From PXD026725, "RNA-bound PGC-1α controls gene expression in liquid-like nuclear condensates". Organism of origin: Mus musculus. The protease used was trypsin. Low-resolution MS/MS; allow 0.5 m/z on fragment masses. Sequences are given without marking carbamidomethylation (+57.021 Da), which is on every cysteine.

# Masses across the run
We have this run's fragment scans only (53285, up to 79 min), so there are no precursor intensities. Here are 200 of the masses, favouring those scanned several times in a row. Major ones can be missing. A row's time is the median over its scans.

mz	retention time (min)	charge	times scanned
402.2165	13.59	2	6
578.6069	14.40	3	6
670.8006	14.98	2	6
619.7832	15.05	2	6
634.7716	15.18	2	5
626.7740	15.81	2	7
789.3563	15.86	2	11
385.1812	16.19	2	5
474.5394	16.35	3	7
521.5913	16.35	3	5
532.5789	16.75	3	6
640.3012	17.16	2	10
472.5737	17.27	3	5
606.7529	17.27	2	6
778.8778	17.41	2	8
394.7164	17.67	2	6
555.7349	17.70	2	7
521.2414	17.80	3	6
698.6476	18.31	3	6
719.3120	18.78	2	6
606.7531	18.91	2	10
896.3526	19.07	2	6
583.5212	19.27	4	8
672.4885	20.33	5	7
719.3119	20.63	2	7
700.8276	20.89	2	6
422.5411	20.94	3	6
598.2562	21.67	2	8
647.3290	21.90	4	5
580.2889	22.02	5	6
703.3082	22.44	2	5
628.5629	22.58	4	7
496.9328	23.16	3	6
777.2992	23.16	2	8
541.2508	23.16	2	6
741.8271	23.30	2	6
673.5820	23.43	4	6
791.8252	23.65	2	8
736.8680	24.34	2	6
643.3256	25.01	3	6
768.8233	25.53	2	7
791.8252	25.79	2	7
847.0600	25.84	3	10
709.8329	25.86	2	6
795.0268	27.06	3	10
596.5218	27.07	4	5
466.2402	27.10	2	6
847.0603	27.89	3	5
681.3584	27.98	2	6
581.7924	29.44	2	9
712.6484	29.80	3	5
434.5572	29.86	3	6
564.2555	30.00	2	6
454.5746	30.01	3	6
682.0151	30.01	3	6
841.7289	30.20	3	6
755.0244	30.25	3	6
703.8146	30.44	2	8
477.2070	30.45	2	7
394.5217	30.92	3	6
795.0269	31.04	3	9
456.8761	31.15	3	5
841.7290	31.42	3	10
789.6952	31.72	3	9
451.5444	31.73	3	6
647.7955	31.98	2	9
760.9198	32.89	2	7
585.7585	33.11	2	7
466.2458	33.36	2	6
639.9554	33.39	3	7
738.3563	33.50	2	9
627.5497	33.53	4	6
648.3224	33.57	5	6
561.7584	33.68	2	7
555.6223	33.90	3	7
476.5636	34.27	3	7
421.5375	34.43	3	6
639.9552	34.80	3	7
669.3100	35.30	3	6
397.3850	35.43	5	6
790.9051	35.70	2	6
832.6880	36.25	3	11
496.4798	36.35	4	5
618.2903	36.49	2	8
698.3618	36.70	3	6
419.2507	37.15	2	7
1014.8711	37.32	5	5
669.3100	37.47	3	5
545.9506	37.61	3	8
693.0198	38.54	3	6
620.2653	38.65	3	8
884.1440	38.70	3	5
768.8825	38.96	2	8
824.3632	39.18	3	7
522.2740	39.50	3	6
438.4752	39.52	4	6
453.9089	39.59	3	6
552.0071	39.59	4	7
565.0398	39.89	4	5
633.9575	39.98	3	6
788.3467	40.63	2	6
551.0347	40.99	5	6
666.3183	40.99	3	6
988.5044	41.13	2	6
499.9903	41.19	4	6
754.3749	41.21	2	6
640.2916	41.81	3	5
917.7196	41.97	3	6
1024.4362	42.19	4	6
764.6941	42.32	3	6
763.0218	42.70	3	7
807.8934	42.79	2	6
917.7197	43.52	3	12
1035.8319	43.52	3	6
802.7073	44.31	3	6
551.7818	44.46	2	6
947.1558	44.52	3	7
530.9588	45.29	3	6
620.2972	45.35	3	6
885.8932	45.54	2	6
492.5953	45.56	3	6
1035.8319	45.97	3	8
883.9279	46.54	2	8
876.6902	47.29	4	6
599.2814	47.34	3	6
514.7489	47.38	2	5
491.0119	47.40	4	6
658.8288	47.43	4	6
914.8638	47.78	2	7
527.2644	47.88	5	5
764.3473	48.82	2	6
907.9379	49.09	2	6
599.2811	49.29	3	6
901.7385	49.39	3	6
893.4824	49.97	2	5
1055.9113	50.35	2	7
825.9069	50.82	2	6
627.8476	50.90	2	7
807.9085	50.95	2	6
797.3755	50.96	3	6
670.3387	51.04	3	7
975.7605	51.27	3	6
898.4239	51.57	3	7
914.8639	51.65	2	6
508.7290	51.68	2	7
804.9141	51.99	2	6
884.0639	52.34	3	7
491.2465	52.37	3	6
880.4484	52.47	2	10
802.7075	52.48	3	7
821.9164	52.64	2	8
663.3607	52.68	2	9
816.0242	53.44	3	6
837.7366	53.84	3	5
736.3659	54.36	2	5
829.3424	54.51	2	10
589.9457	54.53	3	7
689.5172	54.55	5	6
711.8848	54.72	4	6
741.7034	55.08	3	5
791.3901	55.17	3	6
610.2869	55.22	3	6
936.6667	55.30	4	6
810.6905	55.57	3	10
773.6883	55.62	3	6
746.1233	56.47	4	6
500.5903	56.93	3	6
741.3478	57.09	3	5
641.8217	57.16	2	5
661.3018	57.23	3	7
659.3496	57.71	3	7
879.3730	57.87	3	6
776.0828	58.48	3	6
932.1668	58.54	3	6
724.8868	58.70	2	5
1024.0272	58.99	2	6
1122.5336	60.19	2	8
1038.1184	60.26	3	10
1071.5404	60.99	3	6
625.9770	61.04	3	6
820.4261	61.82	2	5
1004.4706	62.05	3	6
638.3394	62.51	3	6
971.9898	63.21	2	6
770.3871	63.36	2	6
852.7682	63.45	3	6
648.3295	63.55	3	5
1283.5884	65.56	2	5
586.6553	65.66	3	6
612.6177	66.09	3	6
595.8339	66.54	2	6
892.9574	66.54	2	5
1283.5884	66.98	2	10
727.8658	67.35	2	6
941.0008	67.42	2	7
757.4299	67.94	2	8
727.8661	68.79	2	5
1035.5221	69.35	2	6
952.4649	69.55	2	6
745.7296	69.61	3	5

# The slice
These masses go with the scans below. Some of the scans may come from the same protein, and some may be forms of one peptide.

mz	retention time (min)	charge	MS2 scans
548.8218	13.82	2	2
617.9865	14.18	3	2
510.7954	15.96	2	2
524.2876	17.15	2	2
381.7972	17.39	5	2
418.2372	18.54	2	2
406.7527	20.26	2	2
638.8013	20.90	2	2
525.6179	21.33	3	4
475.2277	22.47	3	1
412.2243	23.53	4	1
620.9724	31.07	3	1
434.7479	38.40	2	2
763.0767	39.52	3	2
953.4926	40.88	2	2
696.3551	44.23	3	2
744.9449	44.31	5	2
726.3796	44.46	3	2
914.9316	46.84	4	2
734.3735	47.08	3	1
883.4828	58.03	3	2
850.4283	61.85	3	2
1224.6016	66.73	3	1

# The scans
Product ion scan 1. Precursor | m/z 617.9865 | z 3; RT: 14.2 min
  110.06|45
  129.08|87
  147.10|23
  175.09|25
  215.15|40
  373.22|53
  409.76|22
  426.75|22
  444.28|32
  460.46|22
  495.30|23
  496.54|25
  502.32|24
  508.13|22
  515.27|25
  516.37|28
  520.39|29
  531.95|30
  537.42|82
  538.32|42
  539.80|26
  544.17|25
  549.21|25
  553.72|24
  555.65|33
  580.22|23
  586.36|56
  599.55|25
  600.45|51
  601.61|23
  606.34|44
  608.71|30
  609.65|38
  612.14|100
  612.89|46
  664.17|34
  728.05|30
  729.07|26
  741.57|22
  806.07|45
Suggested sequence: EIHQEKAEKEEKPEK [99%]
Source protein: Triadin (Trdn, E9Q9K5)
Ions assigned: [(110.06, "Imm-H"), (129.08, "y1-H2O+"), (147.10, "y1+"), (215.15, "a2+"), (373.22, "y3+"), (409.76, "b7-H2O++"), (444.28, "y7++"), (508.13, "b4+"), (537.42, "y13+++"), (544.17, "y9++"), (599.55, "y10-H2O++"), (608.71, "y10++"), (728.05, "y12-H2O++")]

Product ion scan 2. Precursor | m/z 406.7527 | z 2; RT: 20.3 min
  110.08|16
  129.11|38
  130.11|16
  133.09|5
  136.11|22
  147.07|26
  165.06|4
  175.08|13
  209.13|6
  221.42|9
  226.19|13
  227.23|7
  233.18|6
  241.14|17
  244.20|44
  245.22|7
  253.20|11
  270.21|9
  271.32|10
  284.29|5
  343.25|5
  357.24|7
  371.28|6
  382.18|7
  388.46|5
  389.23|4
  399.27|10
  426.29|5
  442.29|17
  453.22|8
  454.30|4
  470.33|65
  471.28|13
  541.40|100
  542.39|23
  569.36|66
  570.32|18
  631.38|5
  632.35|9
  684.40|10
Suggested sequence: KDVPVVR [90%]
Source protein: Protein ELYS (Ahctf1, Q8CJF7)
Ions assigned: [(175.08, "y1+"), (226.19, "b2-H2O+"), (244.20, "b2+"), (270.21, "b5++"), (343.25, "b3+"), (453.22, "y4-NH3+"), (470.33, "y4+"), (471.28, "y4+ 13C"), (569.36, "y5+"), (570.32, "y5+ 13C"), (684.40, "y6+")]

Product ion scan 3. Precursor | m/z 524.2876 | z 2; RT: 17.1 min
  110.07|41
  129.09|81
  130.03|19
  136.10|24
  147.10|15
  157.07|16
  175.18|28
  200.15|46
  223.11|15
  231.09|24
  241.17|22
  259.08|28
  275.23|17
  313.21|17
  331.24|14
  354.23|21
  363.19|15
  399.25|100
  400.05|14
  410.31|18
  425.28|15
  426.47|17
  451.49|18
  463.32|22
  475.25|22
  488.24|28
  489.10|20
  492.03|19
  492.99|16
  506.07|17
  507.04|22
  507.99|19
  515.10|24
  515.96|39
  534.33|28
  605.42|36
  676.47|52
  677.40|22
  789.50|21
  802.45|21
Suggested sequence: EEIAAASTKK [99%]
Source protein: Triadin (Trdn, E9Q9K5)
Ions assigned: [(129.09, "y1-H2O+"), (147.10, "y1+"), (231.09, "a2+"), (241.17, "b2-H2O+"), (259.08, "b2+"), (275.23, "y2+"), (354.23, "b3-H2O+"), (425.28, "b4-H2O+"), (463.32, "y4+"), (534.33, "y5+"), (605.42, "y6+"), (676.47, "y7+"), (677.40, "y7+ 13C"), (789.50, "y8+")]

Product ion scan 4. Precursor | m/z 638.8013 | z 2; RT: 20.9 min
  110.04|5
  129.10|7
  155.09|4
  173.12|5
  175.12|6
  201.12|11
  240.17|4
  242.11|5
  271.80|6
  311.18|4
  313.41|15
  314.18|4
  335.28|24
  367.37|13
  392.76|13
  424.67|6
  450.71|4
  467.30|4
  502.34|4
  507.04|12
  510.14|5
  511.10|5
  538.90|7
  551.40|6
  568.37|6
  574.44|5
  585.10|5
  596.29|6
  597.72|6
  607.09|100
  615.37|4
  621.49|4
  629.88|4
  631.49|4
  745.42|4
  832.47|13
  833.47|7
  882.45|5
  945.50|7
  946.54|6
Suggested sequence: none found

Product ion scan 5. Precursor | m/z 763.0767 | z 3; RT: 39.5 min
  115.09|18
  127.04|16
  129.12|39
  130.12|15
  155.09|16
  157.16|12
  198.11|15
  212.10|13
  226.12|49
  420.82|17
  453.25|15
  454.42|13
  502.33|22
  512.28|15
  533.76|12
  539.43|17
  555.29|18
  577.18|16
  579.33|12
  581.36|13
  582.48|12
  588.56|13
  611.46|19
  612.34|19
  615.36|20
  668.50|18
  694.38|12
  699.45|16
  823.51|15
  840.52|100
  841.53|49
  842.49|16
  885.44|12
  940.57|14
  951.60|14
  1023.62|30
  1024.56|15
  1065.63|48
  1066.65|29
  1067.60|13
Suggested sequence: GPVKASAGPGGGGTQPQPQLNQLK [90%]
Source protein: Probable ATP-dependent RNA helicase DDX6 (Ddx6, P54823)
Ions assigned: [(127.04, "a2+"), (129.12, "y1-H2O+"), (155.09, "b2+"), (226.12, "a3+"), (420.82, "y7++"), (453.25, "b5+"), (502.33, "y4+"), (611.46, "b7+"), (615.36, "y5+"), (668.50, "b8+"), (823.51, "y7-NH3+"), (840.52, "y7+"), (841.53, "y7+ 13C"), (951.60, "y8-NH3+"), (1065.63, "y9+"), (1066.65, "y9+ 13C")]

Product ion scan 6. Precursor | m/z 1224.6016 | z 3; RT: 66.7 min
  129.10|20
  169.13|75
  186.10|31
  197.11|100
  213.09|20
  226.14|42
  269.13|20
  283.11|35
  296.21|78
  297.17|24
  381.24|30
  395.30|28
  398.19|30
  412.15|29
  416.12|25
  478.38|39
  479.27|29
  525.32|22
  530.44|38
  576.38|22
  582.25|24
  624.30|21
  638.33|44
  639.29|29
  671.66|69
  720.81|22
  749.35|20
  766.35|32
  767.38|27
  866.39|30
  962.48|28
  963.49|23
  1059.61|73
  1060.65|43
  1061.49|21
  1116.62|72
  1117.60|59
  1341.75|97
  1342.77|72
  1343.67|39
Suggested sequence: GQTEPDPAQDIELELDGQPVVVPQGPPVQCPSFK [90%]
Source protein: Protein mono-ADP-ribosyltransferase PARP3 (Parp3, Q3ULW8)
Ions assigned: [(129.10, "y1-H2O+"), (169.13, "b2-NH3+"), (186.10, "b2+"), (269.13, "b3-H2O+"), (381.24, "y3+"), (398.19, "b4-H2O+"), (416.12, "b4+"), (478.38, "y4+"), (530.44, "y9++"), (638.33, "y5+"), (720.81, "y13++"), (749.35, "y6-NH3+"), (766.35, "y6+"), (962.48, "y8+"), (1059.61, "y9+"), (1060.65, "y9+ 13C"), (1116.62, "y10+"), (1117.60, "y10+ 13C"), (1341.75, "y12+"), (1342.77, "y12+ 13C")]

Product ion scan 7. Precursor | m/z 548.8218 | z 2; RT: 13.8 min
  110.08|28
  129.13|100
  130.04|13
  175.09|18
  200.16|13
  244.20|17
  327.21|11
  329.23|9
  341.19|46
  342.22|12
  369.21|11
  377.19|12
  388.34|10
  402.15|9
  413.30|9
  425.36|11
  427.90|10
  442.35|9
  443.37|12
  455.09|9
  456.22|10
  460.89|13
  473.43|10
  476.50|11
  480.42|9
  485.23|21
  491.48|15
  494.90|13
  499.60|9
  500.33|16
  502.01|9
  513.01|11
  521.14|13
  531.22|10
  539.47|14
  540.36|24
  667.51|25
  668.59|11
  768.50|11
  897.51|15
Suggested sequence: AKETPKTPPK [98%]
Source protein: Triadin (Trdn, E9Q9K5)
Ions assigned: [(129.13, "y1-H2O+"), (200.16, "b2+"), (244.20, "y2+"), (329.23, "b3+"), (341.19, "y3+"), (413.30, "b4-NH3+"), (442.35, "y4+"), (667.51, "y6+"), (668.59, "y6+ 13C"), (768.50, "y7+"), (897.51, "y8+")]

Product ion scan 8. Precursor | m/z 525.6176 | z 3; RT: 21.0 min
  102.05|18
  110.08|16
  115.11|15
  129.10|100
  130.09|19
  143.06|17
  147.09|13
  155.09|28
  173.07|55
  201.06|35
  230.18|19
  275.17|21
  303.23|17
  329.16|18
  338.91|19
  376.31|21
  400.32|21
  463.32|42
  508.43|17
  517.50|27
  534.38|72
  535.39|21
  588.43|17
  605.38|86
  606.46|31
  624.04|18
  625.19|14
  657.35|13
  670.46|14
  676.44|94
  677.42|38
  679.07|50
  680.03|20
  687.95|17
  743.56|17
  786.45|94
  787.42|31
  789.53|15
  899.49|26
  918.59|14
Against scan 3, the neutral mass is about 527.27 Da heavier. Shared peaks include scan 3's y1+, y2+, y4+, y5+, y6+, y7+ and y8+. Moved by the same mass: scan 3's b2+ to 786.45 (b7+ here).
Suggested sequence: AEQAKEEIAAASTKK [99%]
Source protein: Triadin (Trdn, E9Q9K5)
Ions assigned: [(129.10, "y1-H2O+"), (147.09, "y1+"), (173.07, "a2+"), (201.06, "b2+"), (275.17, "y2+"), (303.23, "y6++"), (329.16, "b3+"), (338.91, "y7++"), (376.31, "y3+"), (400.32, "b4+"), (463.32, "y4+"), (534.38, "y5+"), (535.39, "y5+ 13C"), (588.43, "y11++ or y6-NH3+"), (605.38, "y6+"), (606.46, "y6+ 13C"), (624.04, "y12++"), (657.35, "b6+"), (676.44, "y7+"), (677.42, "y7+ 13C"), (679.07, "y13-H2O++"), (687.95, "y13++"), (743.56, "y14-H2O++"), (786.45, "b7+"), (787.42, "b7+ 13C"), (789.53, "y8+"), (899.49, "b8+"), (918.59, "y9+")]

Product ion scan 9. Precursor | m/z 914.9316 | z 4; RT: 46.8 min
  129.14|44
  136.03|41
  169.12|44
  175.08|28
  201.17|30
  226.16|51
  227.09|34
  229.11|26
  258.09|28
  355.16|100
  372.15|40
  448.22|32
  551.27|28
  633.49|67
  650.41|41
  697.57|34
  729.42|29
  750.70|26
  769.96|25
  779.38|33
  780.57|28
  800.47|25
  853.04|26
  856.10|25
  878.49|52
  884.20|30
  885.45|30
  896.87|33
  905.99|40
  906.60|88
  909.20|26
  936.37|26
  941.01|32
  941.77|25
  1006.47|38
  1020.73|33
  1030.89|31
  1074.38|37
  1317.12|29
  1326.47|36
Suggested sequence: VEPQEPVVEPATENQESENNCKKEEEPIFTR [90%]
Source protein: Protein PRRC2C (Prrc2c, Q3TLH4)
Ions assigned: [(175.08, "y1+"), (201.17, "a2+"), (229.11, "b2+"), (258.09, "y2-H2O+"), (633.49, "y5+"), (779.38, "b7+"), (878.49, "b8+"), (884.20, "y22+++"), (941.01, "y15++"), (1020.73, "y8+")]

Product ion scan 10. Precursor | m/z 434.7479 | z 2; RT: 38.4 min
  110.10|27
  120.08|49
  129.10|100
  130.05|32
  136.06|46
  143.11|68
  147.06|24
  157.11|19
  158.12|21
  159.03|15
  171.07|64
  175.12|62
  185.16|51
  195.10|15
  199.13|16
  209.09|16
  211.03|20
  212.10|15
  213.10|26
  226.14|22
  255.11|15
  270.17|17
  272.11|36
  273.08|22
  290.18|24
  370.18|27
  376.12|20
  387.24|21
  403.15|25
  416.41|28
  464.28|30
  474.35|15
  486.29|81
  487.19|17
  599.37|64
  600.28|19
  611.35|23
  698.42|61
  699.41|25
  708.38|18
Suggested sequence: GLPPSAQAK [90%]
Source protein: Perilipin-5 (Plin5, Q8BVZ1)
Ions assigned: [(129.10, "y1-H2O+"), (143.11, "a2+"), (147.06, "y1+"), (171.07, "b2+"), (209.09, "y4++"), (698.42, "y7+"), (699.41, "y7+ 13C")]

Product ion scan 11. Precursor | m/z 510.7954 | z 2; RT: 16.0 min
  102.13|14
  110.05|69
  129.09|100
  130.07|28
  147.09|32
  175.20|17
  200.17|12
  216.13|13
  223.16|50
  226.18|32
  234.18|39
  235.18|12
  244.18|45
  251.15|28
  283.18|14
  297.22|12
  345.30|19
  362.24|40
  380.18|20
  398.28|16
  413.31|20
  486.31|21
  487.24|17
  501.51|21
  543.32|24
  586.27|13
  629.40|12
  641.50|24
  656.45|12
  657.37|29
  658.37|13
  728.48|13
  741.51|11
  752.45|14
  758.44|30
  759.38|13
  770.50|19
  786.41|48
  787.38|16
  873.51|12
Suggested sequence: HIEPAKTPK [99%]
Source protein: Triadin (Trdn, E9Q9K5)
Ions assigned: [(129.09, "y1-H2O+"), (147.09, "y1+"), (223.16, "a2+"), (226.18, "y2-H2O+"), (244.18, "y2+"), (251.15, "b2+"), (345.30, "y3+"), (362.24, "b3-H2O+"), (380.18, "b3+"), (641.50, "y6+"), (752.45, "y7-H2O+"), (770.50, "y7+")]

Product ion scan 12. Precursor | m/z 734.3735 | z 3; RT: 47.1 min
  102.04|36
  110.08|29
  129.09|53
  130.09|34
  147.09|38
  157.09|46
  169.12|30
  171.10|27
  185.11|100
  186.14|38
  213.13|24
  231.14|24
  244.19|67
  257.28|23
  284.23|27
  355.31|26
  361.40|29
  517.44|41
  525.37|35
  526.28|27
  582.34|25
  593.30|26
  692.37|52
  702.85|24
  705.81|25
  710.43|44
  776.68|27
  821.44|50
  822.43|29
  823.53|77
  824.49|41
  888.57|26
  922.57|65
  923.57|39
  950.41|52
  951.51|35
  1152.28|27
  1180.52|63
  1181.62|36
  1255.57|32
Suggested sequence: no peptide assigned

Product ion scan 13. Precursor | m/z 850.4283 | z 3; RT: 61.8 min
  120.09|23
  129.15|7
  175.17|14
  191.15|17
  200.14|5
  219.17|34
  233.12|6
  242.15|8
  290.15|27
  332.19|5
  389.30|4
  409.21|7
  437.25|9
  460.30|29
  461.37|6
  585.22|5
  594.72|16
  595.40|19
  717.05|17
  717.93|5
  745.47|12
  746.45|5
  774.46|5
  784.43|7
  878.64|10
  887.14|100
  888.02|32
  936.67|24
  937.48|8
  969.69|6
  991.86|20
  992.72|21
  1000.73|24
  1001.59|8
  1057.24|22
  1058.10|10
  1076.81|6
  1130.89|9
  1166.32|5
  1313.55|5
Suggested sequence: AFAFIQVPQDEDARTDAVDSVVR [99%]
Source protein: Staphylococcal nuclease domain-containing protein 1 (Snd1, Q78PY7)
Ions assigned: [(120.09, "Imm-F"), (175.17, "y1+"), (191.15, "a2+"), (219.17, "b2+"), (290.15, "b3+"), (389.30, "b7++"), (409.21, "a4+"), (437.25, "b4+"), (460.30, "y4+"), (461.37, "y4+ 13C"), (594.72, "y11++"), (717.05, "y13++ or b13++"), (745.47, "y7+"), (746.45, "y7+ 13C"), (774.46, "y14++"), (887.14, "y16++"), (936.67, "y17++"), (1000.73, "y18++"), (1057.24, "y19++"), (1130.89, "y20++"), (1166.32, "y21++")]

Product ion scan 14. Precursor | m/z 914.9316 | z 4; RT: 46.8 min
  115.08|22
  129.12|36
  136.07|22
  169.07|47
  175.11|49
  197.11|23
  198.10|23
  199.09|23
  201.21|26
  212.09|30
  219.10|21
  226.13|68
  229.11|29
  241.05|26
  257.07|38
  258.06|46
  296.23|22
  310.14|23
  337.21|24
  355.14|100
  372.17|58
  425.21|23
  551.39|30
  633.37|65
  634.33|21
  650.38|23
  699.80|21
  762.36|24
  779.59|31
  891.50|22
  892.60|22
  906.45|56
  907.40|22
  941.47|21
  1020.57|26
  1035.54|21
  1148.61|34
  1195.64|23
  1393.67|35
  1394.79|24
Same precursor as scan 9 and at about the same time. Shared peaks include that scan's b2+, b7+, y1+, y5+ and y8+.
Suggested sequence: VEPQEPVVEPATENQESENNCKKEEEPIFTR [90%]
Source protein: Protein PRRC2C (Prrc2c, Q3TLH4)
Ions assigned: [(115.08, "b2++"), (175.11, "y1+"), (201.21, "a2+"), (212.09, "y3++ or b2-NH3+"), (229.11, "b2+"), (633.37, "y5+"), (634.33, "y5+ 13C"), (762.36, "y6+ or b7-NH3+"), (779.59, "b7+"), (891.50, "y7+"), (1020.57, "y8+"), (1148.61, "y9+")]

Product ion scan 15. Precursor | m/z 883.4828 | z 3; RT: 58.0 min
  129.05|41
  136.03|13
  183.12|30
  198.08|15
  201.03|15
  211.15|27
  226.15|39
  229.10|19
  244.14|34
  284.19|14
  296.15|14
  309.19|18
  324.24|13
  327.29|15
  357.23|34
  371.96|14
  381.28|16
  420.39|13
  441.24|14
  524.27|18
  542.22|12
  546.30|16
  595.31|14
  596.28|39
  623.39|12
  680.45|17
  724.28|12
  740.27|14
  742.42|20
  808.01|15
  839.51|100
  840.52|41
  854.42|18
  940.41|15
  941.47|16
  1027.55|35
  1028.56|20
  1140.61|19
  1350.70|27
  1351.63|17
Suggested sequence: ISTPQTNTVPMKPLISTPPVSSQPK [99%]
Source protein: WW domain-containing adapter protein with coiled-coil (Wac, Q924H7)
Ions assigned: [(129.05, "y1-H2O+"), (183.12, "b2-H2O+"), (201.03, "b2+"), (226.15, "y2-H2O+"), (244.14, "y2+"), (284.19, "b3-H2O+"), (371.96, "y7++ or b7++"), (381.28, "b4-H2O+"), (420.39, "y8++"), (441.24, "y4-H2O+"), (546.30, "y5+"), (724.28, "b7-H2O+ or y7-H2O+"), (740.27, "y14++"), (742.42, "y7+ or b7+"), (839.51, "y8+"), (840.52, "y8+ 13C"), (940.41, "y9+"), (1027.55, "y10+"), (1028.56, "y10+ 13C"), (1140.61, "y11+"), (1350.70, "y13+"), (1351.63, "y13+ 13C")]

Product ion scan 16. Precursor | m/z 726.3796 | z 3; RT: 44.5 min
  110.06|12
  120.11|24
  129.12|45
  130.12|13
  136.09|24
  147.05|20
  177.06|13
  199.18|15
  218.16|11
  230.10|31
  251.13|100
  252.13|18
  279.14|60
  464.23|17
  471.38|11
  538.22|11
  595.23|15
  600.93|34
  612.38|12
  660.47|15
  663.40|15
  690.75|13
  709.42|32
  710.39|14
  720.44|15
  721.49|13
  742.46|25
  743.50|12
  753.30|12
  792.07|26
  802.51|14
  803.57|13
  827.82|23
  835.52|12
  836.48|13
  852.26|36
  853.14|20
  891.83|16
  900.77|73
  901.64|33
Suggested sequence: DYVPPTANLDQKDKQFVAK [99%]
Source protein: Staphylococcal nuclease domain-containing protein 1 (Snd1, Q78PY7)
Ions assigned: [(120.11, "Imm-F"), (129.12, "y1-H2O+"), (136.09, "Imm-Y"), (147.05, "y1+"), (218.16, "y2+"), (251.13, "a2+"), (279.14, "b2+"), (464.23, "y4+"), (600.93, "y16+++"), (660.47, "y11++"), (720.44, "y6+"), (753.30, "y13++"), (835.52, "y7+"), (852.26, "y15++"), (900.77, "y16++")]

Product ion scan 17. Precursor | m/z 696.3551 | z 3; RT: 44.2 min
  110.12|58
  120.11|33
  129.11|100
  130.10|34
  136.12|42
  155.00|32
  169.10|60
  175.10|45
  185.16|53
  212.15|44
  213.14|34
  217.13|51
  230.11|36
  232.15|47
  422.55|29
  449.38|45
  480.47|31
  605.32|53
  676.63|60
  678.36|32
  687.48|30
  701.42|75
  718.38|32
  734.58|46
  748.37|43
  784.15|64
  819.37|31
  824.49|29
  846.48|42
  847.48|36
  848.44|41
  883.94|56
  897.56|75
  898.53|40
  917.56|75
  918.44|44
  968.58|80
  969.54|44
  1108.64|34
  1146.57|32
Suggested sequence: LAGTSVFLKMDSSQPSGSFK [40%]; else RIADYEAASAAPGIPAEQTR [15%]; else anything else [45%]
Source protein: L-serine dehydratase/L-threonine deaminase (Sds, Q8VBT2), if the peptide is right
Ions assigned for the first candidate: [(120.11, "Imm-F"), (129.11, "y1-H2O+"), (185.16, "b2+"), (897.56, "b18++"), (917.56, "b9+"), (918.44, "b9+ 13C")]

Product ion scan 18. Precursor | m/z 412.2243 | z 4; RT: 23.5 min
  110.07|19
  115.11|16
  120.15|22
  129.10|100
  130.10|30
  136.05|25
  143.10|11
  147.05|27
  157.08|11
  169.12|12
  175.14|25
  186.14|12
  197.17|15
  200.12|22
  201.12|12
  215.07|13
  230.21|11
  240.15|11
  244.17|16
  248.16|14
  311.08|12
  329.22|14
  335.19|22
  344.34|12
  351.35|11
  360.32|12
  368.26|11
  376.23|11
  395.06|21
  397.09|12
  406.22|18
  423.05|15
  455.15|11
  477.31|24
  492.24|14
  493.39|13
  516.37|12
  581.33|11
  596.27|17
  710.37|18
Suggested sequence: AKAEQAKEEIAAASTK [99%]
Source protein: Triadin (Trdn, E9Q9K5)
Ions assigned: [(129.10, "y1-H2O+"), (136.05, "b3++"), (147.05, "y1+"), (200.12, "b2+"), (248.16, "y2+"), (335.19, "y3+"), (406.22, "y4+"), (477.31, "y5+"), (581.33, "b6-H2O+"), (710.37, "b7-NH3+")]

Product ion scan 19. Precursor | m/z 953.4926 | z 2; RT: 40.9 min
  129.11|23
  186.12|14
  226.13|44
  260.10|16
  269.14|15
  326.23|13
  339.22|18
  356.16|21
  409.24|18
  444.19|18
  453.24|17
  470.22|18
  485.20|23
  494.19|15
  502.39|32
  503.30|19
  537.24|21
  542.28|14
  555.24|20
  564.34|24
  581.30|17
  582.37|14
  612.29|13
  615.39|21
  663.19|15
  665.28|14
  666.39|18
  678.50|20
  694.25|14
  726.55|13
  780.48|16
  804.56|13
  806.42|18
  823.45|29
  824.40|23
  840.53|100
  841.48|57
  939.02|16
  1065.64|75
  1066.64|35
Compared with scan 5, this peptide measures about 381.24 Da lighter. Recurring here: that scan's y4+, y5+, y7+ and y9+.
Suggested sequence: ASAGPGGGGTQPQPQLNQLK [90%]
Source protein: Probable ATP-dependent RNA helicase DDX6 (Ddx6, P54823)
Ions assigned: [(129.11, "y1-H2O+"), (260.10, "y2+"), (269.14, "b4-H2O+"), (356.16, "a5+"), (470.22, "a7+"), (502.39, "y4+"), (537.24, "b8-H2O+"), (555.24, "b8+"), (612.29, "b9+"), (615.39, "y5+"), (726.55, "y6-NH3+"), (823.45, "b11-H2O+ or y7-NH3+"), (840.53, "y7+"), (1065.64, "y9+"), (1066.64, "y9+ 13C")]

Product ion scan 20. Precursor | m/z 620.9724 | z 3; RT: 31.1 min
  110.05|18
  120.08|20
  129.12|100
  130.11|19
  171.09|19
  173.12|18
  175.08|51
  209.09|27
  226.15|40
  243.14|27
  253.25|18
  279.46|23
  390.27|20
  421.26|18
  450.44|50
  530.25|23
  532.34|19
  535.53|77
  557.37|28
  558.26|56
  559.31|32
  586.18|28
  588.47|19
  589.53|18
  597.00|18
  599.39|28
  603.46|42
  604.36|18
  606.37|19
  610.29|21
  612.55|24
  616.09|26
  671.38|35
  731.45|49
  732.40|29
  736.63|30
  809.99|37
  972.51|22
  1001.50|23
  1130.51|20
Suggested sequence: NKFNQVESDKLHMDR [99%]
Source protein: Polypeptide N-acetylgalactosaminyltransferase 2 (Galnt2, Q6PB93)
Ions assigned: [(110.05, "Imm-H"), (120.08, "Imm-F"), (175.08, "y1+"), (226.15, "b2-NH3+"), (243.14, "b2+"), (390.27, "b3+"), (421.26, "y3+"), (558.26, "y4+"), (606.37, "y10-H2O++"), (671.38, "y5+"), (731.45, "b6+"), (732.40, "b6+ 13C"), (736.63, "y12++"), (809.99, "y13++"), (1001.50, "y8+"), (1130.51, "y9+")]

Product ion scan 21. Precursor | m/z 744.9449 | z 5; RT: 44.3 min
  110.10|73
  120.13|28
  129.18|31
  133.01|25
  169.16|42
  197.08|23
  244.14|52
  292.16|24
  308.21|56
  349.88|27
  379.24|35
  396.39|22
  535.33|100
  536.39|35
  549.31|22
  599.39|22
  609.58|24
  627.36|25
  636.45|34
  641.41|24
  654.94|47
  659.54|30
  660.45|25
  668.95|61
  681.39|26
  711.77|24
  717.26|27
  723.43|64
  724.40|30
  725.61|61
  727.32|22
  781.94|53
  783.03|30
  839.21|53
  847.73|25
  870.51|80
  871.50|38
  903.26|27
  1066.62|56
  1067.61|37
Suggested sequence: LGHASTNQSDTSHLLNQTGGSSGEDCPVFSTPGHPK [90%]
Source protein: RNA-binding protein 27 (Rbm27, Q5SFM8)
Ions assigned: [(110.10, "Imm-H"), (120.13, "Imm-F"), (129.18, "y1-H2O+"), (244.14, "y2+"), (308.21, "b3+"), (379.24, "b4+"), (396.39, "b8-H2O++"), (535.33, "y5+"), (536.39, "y5+ 13C"), (549.31, "b6-H2O+"), (636.45, "y6+"), (668.95, "b13++"), (681.39, "b7+"), (723.43, "y7+"), (724.40, "y7+ 13C"), (725.61, "b14++"), (781.94, "b15++"), (839.21, "b16++"), (870.51, "y8+"), (871.50, "y8+ 13C"), (903.26, "b17++"), (1066.62, "y10+"), (1067.61, "y10+ 13C")]

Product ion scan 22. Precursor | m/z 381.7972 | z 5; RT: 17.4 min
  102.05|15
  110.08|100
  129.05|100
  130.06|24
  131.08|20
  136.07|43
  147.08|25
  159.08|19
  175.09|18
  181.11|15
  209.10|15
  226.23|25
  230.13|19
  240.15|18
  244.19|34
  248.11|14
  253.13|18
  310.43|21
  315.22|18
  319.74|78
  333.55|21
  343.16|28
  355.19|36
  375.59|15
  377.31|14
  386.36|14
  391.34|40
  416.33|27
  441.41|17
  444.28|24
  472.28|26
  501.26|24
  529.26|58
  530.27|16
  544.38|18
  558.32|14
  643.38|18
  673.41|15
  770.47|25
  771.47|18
Suggested sequence: unassigned

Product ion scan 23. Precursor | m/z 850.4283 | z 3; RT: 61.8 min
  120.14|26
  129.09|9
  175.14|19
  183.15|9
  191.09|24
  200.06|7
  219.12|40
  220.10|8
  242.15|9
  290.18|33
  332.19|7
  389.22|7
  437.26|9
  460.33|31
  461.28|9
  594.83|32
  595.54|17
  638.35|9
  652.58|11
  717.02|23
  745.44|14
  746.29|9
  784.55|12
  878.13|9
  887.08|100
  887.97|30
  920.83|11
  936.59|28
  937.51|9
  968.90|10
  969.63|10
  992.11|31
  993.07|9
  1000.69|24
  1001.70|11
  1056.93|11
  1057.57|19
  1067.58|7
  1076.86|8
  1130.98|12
Same precursor as scan 13 and at about the same time. Shared peaks include scan 13's y4+, y7+, y11++, y16++, y17++, y18++, y19++ and y20++.
Suggested sequence: AFAFIQVPQDEDARTDAVDSVVR [99%]
Source protein: Staphylococcal nuclease domain-containing protein 1 (Snd1, Q78PY7)
Ions assigned: [(120.14, "Imm-F"), (175.14, "y1+"), (191.09, "a2+"), (219.12, "b2+"), (290.18, "b3+"), (389.22, "b7++"), (437.26, "b4+"), (460.33, "y4+"), (461.28, "y4+ 13C"), (594.83, "y11++"), (652.58, "y12++"), (717.02, "y13++ or b13++"), (745.44, "y7+"), (878.13, "y16-H2O++"), (887.08, "y16++"), (936.59, "y17++"), (1000.69, "y18++"), (1056.93, "y19++"), (1130.98, "y20++")]

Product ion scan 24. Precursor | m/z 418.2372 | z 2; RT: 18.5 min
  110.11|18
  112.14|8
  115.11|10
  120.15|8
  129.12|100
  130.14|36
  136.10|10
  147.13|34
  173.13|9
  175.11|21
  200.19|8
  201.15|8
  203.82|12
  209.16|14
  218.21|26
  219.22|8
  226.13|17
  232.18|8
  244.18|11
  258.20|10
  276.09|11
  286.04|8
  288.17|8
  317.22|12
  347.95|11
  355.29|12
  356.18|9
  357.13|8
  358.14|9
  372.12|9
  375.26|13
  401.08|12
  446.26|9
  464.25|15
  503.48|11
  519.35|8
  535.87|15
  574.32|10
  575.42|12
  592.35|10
Against scan 16, this peptide measures about 1341.66 Da lighter. The peaks in common include scan 16's y1+, y2+ and y4+.
Suggested sequence: DKQFVAK [99%]
Source protein: Staphylococcal nuclease domain-containing protein 1 (Snd1, Q78PY7)
Ions assigned: [(120.15, "Imm-F"), (129.12, "y1-H2O+"), (147.13, "y1+"), (200.19, "y2-H2O+"), (218.21, "y2+"), (226.13, "b2-H2O+"), (244.18, "b2+"), (317.22, "y3+"), (372.12, "b3+"), (464.25, "y4+"), (519.35, "b4+"), (592.35, "y5+")]

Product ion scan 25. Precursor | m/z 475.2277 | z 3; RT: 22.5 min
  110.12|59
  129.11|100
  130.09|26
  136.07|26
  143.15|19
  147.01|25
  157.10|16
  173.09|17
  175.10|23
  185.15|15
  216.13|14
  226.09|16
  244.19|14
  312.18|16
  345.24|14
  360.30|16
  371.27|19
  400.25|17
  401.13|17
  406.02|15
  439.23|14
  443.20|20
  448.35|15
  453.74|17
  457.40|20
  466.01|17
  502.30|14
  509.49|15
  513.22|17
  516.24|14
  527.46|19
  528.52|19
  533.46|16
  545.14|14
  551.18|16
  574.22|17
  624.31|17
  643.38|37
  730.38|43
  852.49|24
Suggested sequence: no reliable match

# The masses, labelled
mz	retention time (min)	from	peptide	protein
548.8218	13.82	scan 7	AKETPKTPPK	Trdn
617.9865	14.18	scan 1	EIHQEKAEKEEKPEK	Trdn
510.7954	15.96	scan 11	HIEPAKTPK	Trdn
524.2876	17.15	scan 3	EEIAAASTKK	Trdn
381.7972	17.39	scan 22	unknown	-
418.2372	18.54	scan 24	DKQFVAK	Snd1
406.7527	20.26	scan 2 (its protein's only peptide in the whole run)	KDVPVVR	Ahctf1 (rests on one peptide)
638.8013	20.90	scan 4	unknown	-
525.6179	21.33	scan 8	AEQAKEEIAAASTKK	Trdn
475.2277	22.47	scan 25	unknown	-
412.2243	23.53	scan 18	AKAEQAKEEIAAASTK	Trdn
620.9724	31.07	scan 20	NKFNQVESDKLHMDR	Galnt2
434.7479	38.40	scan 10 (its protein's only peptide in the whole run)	GLPPSAQAK	Plin5 (rests on one peptide)
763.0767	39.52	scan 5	GPVKASAGPGGGGTQPQPQLNQLK	Ddx6
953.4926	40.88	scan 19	ASAGPGGGGTQPQPQLNQLK	Ddx6
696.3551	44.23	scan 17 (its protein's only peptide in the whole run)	LAGTSVFLKMDSSQPSGSFK (only a guess)	Sds, if the peptide is right (rests on one peptide)
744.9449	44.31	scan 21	LGHASTNQSDTSHLLNQTGGSSGEDCPVFSTPGHPK	Rbm27
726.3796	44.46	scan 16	DYVPPTANLDQKDKQFVAK	Snd1
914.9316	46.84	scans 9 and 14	VEPQEPVVEPATENQESENNCKKEEEPIFTR	Prrc2c
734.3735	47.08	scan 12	unknown	-
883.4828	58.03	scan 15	ISTPQTNTVPMKPLISTPPVSSQPK	Wac
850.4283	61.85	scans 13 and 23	AFAFIQVPQDEDARTDAVDSVVR	Snd1
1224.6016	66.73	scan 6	GQTEPDPAQDIELELDGQPVVVPQGPPVQCPSFK	Parp3

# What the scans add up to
- Scans 1, 3, 7, 8, 11 and 18: 6 peptides of Triadin (Trdn, E9Q9K5). These scans cover residues 143-157, 237-246, 397-405 and 418-434 of its 693 residues.
- Scans 5 and 19: 2 peptides of Probable ATP-dependent RNA helicase DDX6 (Ddx6, P54823). These scans cover residues 23-46 of its 483 residues.
- Scans 13, 16, 23 and 24: 3 peptides of Staphylococcal nuclease domain-containing protein 1 (Snd1, Q78PY7). These scans cover residues 328-346 and 797-819 of its 910 residues.